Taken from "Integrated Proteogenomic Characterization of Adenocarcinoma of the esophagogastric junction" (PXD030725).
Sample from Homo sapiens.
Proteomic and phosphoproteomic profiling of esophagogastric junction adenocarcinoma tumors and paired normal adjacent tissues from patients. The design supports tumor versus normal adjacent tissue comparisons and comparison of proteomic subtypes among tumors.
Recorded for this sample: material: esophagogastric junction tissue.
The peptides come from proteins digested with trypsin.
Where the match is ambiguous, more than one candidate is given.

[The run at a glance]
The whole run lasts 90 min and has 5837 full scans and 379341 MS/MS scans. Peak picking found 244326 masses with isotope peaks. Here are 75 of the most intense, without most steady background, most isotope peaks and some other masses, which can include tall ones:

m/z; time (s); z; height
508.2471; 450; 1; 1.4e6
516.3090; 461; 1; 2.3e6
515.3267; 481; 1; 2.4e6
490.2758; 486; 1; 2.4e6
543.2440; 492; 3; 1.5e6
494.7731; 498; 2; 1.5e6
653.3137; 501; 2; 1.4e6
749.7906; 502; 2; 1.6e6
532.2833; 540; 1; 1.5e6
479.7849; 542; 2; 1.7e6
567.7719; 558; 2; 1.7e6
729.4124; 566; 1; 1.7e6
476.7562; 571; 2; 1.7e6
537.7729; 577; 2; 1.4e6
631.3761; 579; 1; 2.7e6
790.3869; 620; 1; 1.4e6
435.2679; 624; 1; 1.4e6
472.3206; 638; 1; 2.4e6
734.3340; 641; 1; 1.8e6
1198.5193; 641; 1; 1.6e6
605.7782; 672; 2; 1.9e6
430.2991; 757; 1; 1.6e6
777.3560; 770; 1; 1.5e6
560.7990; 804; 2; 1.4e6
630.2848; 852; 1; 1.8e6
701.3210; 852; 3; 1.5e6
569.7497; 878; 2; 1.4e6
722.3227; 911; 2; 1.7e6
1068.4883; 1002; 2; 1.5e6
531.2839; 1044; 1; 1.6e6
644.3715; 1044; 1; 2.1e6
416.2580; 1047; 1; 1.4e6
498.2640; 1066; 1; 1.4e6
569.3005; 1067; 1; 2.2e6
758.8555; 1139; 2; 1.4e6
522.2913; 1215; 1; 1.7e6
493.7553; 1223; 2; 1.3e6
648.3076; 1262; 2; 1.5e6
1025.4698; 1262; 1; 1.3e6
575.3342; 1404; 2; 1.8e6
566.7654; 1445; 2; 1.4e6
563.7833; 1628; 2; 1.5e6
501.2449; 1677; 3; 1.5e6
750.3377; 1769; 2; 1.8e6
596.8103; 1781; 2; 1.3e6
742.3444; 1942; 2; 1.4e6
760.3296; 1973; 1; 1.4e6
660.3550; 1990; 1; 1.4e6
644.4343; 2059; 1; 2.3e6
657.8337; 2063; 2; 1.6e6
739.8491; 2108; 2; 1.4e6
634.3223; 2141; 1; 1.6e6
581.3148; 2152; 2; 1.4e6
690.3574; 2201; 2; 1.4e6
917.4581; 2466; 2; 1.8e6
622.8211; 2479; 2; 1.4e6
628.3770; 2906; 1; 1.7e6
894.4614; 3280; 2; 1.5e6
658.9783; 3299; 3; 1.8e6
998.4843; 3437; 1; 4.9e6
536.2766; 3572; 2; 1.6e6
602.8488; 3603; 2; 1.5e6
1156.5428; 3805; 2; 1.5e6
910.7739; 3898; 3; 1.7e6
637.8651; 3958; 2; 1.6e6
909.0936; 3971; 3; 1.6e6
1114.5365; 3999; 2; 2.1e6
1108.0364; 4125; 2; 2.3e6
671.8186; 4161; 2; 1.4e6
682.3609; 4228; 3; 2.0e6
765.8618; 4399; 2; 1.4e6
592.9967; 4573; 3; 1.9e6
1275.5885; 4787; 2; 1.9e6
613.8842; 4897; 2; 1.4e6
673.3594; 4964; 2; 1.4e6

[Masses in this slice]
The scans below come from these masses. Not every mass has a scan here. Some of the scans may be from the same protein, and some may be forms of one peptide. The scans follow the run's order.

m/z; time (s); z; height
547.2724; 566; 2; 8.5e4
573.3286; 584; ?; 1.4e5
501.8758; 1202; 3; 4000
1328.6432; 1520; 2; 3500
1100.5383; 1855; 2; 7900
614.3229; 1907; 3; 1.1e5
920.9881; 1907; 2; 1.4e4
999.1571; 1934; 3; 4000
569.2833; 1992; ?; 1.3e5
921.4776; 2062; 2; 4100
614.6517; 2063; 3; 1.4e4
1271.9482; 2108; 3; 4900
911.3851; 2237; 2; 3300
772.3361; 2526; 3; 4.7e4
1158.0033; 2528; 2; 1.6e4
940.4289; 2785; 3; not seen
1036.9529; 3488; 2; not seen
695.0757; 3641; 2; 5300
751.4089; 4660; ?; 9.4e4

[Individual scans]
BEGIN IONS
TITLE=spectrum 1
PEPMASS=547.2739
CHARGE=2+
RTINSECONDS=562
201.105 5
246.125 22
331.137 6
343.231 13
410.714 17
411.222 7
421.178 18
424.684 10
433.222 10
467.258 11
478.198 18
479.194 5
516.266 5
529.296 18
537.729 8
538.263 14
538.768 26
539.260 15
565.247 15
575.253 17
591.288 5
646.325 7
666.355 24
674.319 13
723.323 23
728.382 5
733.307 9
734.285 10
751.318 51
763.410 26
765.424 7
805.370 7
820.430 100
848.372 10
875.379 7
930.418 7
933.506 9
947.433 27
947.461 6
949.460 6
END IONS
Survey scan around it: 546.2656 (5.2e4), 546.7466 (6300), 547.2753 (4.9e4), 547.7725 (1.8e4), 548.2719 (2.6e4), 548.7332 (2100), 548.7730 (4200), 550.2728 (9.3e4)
Ion assignments: 343.231 y3 +PVK, 529.296 y5 +GE, 666.355 y6 +H, 763.410 y7 +P, 820.430 y8 +G, 410.714 y8++, 933.506 y9 +L, 467.258 y9++, 331.137 b3 +C(cam)LG, 565.247 b5 +PH, 751.318 b7 +GE, 848.372 b8 +P, 424.684 b8++, 947.433 b9 +V, 733.307 b7-H2O, 246.125 a2, 723.323 a7, 538.263 parent-H2O++, 538.768 parent-NH3++, 421.178 internal PHGE
Matches:
- C(cam)LGPHGEPVK [0.99]

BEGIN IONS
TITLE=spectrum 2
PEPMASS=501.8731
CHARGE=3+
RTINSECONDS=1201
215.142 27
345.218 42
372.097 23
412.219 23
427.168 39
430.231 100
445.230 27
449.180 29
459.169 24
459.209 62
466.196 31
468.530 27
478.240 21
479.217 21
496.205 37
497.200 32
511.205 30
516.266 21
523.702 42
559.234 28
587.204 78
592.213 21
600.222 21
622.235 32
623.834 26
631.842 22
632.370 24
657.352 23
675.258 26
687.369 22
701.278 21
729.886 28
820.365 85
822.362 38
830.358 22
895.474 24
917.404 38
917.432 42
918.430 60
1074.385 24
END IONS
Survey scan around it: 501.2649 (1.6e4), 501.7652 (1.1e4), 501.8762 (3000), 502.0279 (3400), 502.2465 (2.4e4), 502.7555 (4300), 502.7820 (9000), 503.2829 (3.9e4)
Ion assignments: 430.231 y4, 820.365 y7 +FT(-h2o)C(cam), 917.432 y8 +P, 459.209 y8++, 427.168 b4, 587.204 b5 +C(cam), 1074.385 b9, 412.219 y4-H2O, 496.205 parent-NH3+++
Matches:
- TGHMC(cam)PFT(-h2o)C(cam)PADK [0.35]

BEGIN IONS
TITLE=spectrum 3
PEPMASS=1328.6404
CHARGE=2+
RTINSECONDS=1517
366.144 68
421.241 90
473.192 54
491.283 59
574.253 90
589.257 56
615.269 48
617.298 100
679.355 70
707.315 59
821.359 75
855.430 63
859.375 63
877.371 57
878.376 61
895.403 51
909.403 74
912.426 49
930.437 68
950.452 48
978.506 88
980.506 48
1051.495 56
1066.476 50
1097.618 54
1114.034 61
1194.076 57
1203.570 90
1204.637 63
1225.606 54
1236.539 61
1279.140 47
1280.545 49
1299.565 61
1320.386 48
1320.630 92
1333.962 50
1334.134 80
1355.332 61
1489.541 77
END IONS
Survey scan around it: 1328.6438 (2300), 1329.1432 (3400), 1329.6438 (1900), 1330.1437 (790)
Ion assignments: 491.283 y5, 679.355 y7 +ST, 978.506 y10 +PTT, 707.315 b8, 895.403 b10 +TS, 1225.606 y27-H2O++, 1280.545 b15-H2O
Matches:
- TSAATSSTTSGSGTTPSPVPTTSTASVSK [0.60]

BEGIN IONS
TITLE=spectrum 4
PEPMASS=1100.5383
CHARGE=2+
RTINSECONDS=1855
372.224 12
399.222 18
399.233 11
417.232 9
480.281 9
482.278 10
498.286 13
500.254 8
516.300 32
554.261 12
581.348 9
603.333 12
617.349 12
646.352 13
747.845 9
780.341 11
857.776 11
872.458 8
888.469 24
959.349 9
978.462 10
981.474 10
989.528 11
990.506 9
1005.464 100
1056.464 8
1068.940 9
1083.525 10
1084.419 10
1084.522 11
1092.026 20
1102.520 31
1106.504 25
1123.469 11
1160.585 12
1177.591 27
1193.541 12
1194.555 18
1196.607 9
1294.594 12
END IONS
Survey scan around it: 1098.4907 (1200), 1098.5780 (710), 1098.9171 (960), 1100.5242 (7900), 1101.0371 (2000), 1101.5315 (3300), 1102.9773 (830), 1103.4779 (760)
Ion assignments: 780.341 y7, 1005.464 y9 +PQ, 1106.504 y10 +T, 1193.541 y11 +S, 1294.594 y12 +T, 417.232 b4, 516.300 b5 +V, 617.349 b6 +T, 399.222 b4-H2O, 498.286 b5-H2O, 888.469 b9-H2O, 1177.591 b12-H2O, 1092.026 parent-NH3++
Matches:
- TTTLVTTSTTSTPQTSTTYAH [0.90]

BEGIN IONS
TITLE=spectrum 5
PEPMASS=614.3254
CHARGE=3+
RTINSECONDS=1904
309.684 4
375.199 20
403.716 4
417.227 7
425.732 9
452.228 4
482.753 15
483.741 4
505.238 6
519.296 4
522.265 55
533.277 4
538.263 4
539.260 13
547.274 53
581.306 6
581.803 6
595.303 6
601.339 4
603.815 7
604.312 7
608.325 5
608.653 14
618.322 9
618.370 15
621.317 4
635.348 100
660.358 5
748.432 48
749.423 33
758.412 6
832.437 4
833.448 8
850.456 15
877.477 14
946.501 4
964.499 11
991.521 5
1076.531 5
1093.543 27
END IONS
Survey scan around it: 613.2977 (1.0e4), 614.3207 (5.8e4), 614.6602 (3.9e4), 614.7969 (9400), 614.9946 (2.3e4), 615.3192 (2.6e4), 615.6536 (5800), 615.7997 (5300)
Ion assignments: 375.199 y3 +NNK, 522.265 y4 +F, 635.348 y5 +I, 748.432 y6 +I, 877.477 y7 +E, 991.521 y8 +N, 519.296 b5, 618.370 b6 +V, 850.456 b8 +MT, 425.732 b8++, 964.499 b9 +N, 482.753 b9++, 1093.543 b10 +E, 547.274 b10++, 603.815 b11++ +I, 660.358 b12++ +I, 505.238 y4-NH3, 618.322 y5-NH3, 601.339 b6-NH3, 595.303 b11-NH3++, 608.325 parent-H2O+++, 608.653 parent-NH3+++, 621.317 internal PVHGVM, 604.312 b11++ M+1
Matches:
- KPVHGVMTNEIIFNNK [0.99]

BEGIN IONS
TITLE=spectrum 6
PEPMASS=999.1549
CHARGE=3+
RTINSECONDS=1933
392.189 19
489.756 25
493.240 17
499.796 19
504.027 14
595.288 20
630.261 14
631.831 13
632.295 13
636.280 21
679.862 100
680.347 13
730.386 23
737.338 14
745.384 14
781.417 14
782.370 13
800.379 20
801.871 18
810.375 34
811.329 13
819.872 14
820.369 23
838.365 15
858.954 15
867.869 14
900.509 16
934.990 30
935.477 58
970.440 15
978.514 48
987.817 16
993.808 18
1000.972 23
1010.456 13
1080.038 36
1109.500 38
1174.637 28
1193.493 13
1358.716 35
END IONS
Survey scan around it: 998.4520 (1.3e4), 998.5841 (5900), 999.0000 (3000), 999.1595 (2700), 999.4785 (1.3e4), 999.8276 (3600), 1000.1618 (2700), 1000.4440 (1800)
Ion assignments: 978.514 y10, 489.756 y10++, 1174.637 y12 +PV, 1358.716 y14 +PS, 679.862 y14++, 730.386 y15++ +T, 934.990 y20++, 636.280 b7, 737.338 b8 +T, 838.365 b9 +T, 820.369 b9-H2O, 1109.500 b12-H2O
Matches:
- TSTTSASTTSTTPGPGTTPSPVPTTSTASVSK [0.90]

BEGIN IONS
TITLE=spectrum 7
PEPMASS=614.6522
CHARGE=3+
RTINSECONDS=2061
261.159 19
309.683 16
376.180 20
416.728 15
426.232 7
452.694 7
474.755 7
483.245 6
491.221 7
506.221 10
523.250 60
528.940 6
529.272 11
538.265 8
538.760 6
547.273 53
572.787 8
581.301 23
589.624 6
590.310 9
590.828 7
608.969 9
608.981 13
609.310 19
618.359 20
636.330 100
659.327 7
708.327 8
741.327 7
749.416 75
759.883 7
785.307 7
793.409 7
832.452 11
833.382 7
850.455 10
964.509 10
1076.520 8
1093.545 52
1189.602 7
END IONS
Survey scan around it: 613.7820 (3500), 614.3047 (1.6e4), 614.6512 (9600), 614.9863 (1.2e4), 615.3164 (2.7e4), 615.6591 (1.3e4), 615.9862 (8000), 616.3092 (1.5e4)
Relative to scan 5, the neutral mass is about 0.98 Da heavier. The peaks in common include that scan's b8, b9, b10 and b10++. Moved by the same mass: that scan's y3 to 376.180, y4 to 523.250, y5 to 636.330.
Ion assignments: 261.159 y2 +NK, 376.180 y3 +N(deam), 523.250 y4 +F, 636.330 y5 +I, 749.416 b7, 850.455 b8 +T, 964.509 b9 +N, 1093.545 b10 +E, 547.273 b10++, 506.221 y4-NH3, 832.452 b8-H2O, 416.728 b8-H2O++, 1076.520 b10-NH3, 538.265 b10-H2O++, 538.760 b10-NH3++, 1189.602 b11-NH3, 608.981 parent-NH3+++, 609.310 parent-NH3+++ M+1
Matches:
- KPVHGVMTNEIIFN(deam)NK [0.65]
- KPVHGVMTNEIIFNN(deam)K [0.35]

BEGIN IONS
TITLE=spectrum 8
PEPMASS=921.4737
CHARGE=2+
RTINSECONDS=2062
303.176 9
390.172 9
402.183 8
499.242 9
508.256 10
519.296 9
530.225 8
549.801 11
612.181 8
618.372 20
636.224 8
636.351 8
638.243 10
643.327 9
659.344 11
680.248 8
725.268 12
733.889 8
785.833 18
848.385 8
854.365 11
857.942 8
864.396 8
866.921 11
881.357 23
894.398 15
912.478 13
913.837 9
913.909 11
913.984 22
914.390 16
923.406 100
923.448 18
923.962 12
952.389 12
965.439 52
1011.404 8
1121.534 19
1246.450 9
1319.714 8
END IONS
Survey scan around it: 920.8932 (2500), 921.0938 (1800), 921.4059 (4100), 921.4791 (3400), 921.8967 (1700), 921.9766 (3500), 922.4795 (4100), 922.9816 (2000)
Ion assignments: nothing assigned
Matches: unknown

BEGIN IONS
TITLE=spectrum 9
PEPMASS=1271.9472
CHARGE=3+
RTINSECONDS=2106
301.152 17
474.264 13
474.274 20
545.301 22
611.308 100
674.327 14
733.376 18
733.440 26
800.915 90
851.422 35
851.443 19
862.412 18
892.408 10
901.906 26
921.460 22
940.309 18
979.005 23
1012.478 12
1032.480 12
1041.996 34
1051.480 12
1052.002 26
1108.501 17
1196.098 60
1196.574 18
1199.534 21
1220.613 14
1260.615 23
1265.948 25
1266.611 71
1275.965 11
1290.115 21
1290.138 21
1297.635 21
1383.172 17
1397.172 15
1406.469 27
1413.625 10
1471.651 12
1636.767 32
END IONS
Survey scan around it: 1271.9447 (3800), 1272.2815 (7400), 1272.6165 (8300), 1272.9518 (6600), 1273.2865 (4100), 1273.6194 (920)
Ion assignments: 474.264 y4, 545.301 y5 +A, 733.376 y7 +TS, 921.460 y9 +ST, 1220.613 y12 +PTT, 800.915 y16++, 851.443 y17++ +T, 979.005 y20++ +PGT, 674.327 b7, 862.412 b9 +ST, 1032.480 b11-H2O, 1265.948 parent-H2O+++
Matches:
- TTSVPTSSTTSTATTSTTSGPGTTPSPVPTTSTTSAPTTR [0.90]

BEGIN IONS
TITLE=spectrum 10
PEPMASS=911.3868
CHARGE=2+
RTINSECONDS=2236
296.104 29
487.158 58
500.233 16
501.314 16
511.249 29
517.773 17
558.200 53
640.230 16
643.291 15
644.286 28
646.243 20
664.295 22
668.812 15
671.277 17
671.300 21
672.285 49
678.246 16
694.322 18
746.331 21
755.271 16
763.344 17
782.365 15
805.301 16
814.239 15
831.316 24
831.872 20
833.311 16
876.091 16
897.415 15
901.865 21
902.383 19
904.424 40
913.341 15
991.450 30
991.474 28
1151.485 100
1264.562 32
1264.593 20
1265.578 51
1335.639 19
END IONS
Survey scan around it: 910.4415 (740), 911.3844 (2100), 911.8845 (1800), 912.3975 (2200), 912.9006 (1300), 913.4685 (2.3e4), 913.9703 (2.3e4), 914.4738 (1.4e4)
Ion assignments: 501.314 y4, 904.424 y7 +QDC(cam), 991.474 y8 +S, 1151.485 y9 +C(cam), 1264.562 y10 +L, 1335.639 y11 +A, 487.158 b3 +C(cam)YY, 558.200 b4 +A, 671.277 b5 +L, 831.316 b6 +C(cam), 296.104 a2, 643.291 a5, 902.383 parent-H2O++, 511.249 internal YYAL
Matches:
- C(cam)YYALC(cam)SQDC(cam)QVVR [0.90]

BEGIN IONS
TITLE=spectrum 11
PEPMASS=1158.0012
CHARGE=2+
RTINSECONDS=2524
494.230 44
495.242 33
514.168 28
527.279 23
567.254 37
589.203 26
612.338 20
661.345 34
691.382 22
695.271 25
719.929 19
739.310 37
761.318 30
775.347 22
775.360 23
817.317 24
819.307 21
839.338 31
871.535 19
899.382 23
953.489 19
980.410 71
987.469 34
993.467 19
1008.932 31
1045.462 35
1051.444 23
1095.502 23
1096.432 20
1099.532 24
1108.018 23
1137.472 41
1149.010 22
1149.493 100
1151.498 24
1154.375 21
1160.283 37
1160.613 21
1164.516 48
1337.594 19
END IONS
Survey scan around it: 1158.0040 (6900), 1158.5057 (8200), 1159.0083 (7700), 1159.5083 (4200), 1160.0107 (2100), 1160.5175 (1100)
Compared with scan 10, the neutral mass is about 493.23 Da heavier. Shared peaks include that scan's y9. Shifted by that mass: scan 10's b4 to 1051.444 (b9 here), b5 to 1164.516 (b10 here).
Ion assignments: 661.345 y5, 1151.498 y9, 494.230 b5, 817.317 b7 +C(cam)Y, 980.410 b8 +Y, 1051.444 b9 +A, 1164.516 b10 +L, 567.254 y9-H2O++, 761.318 b13-H2O++, 819.307 b14-NH3++, 1149.010 parent-H2O++, 1149.493 parent-NH3++
Matches:
- DLAGHC(cam)YYALC(cam)SQDC(cam)QVVR [0.90]

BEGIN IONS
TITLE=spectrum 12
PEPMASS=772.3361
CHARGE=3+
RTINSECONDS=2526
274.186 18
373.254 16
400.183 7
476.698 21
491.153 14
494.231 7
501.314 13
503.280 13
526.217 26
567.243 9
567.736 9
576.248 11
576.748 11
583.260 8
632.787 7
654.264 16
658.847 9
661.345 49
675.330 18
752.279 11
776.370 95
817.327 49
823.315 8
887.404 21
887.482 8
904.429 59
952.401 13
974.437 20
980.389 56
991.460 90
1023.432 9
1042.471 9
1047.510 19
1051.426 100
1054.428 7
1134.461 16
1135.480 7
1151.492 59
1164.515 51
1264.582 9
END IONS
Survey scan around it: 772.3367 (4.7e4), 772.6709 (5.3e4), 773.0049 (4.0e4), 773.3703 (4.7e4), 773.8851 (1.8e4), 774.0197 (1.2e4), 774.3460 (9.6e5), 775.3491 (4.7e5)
The same neutral mass as scan 11, in a different charge state and at about the same time. Recurring here: that scan's b5, b7, b8, b9, b10, y5 and y9.
Ion assignments: 274.186 y2 +VR, 373.254 y3 +V, 501.314 y4 +Q, 661.345 y5 +C(cam), 776.370 y6 +D, 904.429 y7 +Q, 991.460 y8 +S, 1151.492 y9 +C(cam), 576.248 y9++, 1264.582 y10 +L, 632.787 y10++, 494.231 b5, 654.264 b6 +C(cam), 817.327 b7 +Y, 980.389 b8 +Y, 1051.426 b9 +A, 526.217 b9++, 1164.515 b10 +L, 887.404 y7-NH3, 974.437 y8-NH3, 1134.461 y9-NH3, 567.243 y9-H2O++, 567.736 y9-NH3++, 952.401 a8, 1023.432 a9, 491.153 internal C(cam)SQD, 576.748 y9++ M+1
Matches:
- DLAGHC(cam)YYALC(cam)SQDC(cam)QVVR [0.99]

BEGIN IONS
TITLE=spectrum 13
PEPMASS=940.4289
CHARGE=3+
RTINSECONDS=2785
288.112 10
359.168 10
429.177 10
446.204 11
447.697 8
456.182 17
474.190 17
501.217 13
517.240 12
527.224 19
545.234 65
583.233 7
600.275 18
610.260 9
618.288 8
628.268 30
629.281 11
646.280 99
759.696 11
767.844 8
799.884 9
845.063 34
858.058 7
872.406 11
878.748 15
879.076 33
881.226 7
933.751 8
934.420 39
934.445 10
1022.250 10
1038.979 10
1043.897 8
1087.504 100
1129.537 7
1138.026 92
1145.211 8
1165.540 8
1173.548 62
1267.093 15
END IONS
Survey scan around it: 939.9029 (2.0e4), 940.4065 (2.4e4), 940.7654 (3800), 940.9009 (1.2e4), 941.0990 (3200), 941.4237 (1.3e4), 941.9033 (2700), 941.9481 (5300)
Ion assignments: 1038.979 y18++, 1087.504 y19++ +P, 1138.026 y20++ +T, 1173.548 y21++ +A, 545.234 b5, 646.280 b6 +T, 456.182 b4-H2O, 527.224 b5-H2O, 628.268 b6-H2O, 517.240 a5, 618.288 a6, 934.420 parent-H2O+++, 359.168 internal TWA
Matches:
- GETWATPNC(cam)SEATC(cam)EGNNVISLRPR [0.60]

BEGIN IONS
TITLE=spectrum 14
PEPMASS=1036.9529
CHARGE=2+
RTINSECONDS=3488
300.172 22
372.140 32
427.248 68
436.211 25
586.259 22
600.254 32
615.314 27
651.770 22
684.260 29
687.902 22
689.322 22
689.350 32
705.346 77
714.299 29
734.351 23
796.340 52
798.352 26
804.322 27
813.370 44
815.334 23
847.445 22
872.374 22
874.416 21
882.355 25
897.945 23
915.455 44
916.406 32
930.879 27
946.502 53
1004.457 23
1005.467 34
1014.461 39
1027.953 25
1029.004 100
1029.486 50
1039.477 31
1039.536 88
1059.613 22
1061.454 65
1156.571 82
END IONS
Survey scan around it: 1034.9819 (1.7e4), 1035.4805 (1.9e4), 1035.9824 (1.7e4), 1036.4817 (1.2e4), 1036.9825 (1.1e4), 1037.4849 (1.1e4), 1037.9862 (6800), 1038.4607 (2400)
Ion assignments: 689.350 y6, 1004.457 y9 +AED, 1061.454 y10 +G, 930.879 y16++, 427.248 b4, 705.346 b6 +N(deam)Y, 815.334 y14-NH3++, 1027.953 parent-H2O++
Matches:
- VLVDN(deam)YFC(cam)GAEDGLSC(cam)PR [0.45]

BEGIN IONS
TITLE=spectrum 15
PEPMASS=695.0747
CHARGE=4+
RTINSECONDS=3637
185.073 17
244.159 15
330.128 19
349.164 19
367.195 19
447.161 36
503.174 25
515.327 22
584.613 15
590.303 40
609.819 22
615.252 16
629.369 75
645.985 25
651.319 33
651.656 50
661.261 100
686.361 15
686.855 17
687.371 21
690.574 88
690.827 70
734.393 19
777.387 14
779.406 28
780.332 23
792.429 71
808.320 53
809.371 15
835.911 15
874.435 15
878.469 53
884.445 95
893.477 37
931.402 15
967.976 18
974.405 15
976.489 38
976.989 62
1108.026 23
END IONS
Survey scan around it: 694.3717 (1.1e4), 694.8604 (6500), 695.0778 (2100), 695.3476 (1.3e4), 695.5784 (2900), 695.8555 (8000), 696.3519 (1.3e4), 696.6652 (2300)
Ion assignments: 515.327 y4, 629.369 y5 +N, 792.429 y6 +Y, 893.477 y7 +T, 835.911 y15++, 884.445 y16++ +P, 976.489 y18++ +PS, 651.319 y18+++, 967.976 y18-NH3++, 651.656 y18+++ M+1, 976.989 y18++ M+1
Matches:
- WFDIDFPSPGPHGGDKETYNNIIR at M+2 [0.90]

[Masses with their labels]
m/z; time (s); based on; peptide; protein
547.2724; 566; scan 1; C(cam)LGPHGEPVK; MUC5AC
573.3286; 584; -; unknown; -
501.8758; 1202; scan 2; TGHMC(cam)PFT(-h2o)C(cam)PADK (only a guess); MUC5AC, if the peptide is right
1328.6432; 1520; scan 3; TSAATSSTTSGSGTTPSPVPTTSTASVSK (uncertain); MUC5AC, if the peptide is right
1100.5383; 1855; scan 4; TTTLVTTSTTSTPQTSTTYAH; MUC5AC
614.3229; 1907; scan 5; KPVHGVMTNEIIFNNK; MUC5AC
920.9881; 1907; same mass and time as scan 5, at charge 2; KPVHGVMTNEIIFNNK; MUC5AC
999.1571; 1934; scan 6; TSTTSASTTSTTPGPGTTPSPVPTTSTASVSK; MUC5AC
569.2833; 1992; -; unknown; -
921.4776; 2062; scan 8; unknown; -
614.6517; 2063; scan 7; KPVHGVMTNEIIFN(deam)NK (site uncertain); MUC5AC
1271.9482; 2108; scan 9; TTSVPTSSTTSTATTSTTSGPGTTPSPVPTTSTTSAPTTR; MUC5AC
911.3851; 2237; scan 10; C(cam)YYALC(cam)SQDC(cam)QVVR; MUC5AC
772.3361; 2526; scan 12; DLAGHC(cam)YYALC(cam)SQDC(cam)QVVR; MUC5AC
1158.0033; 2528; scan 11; DLAGHC(cam)YYALC(cam)SQDC(cam)QVVR; MUC5AC
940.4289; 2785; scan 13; GETWATPNC(cam)SEATC(cam)EGNNVISLRPR (uncertain); MUC5AC, if the peptide is right
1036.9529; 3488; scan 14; VLVDN(deam)YFC(cam)GAEDGLSC(cam)PR (only a guess); MUC5AC, if the peptide is right
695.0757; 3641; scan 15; WFDIDFPSPGPHGGDKETYNNIIR at M+2; MUC5AC
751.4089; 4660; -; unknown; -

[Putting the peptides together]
- Scans 1, 4, 5, 6, 7, 9, 10, 11, 12 and 15: 8 peptides of Mucin-5AC (MUC5AC, P98088). These scans cover residues 2252-2272, 2860-2899, 3170-3201, 3231-3254, 4802-4820, 4993-5008 and 5278-5287 of its 5654 residues. Scans 2, 3, 13 and 14 may belong here too.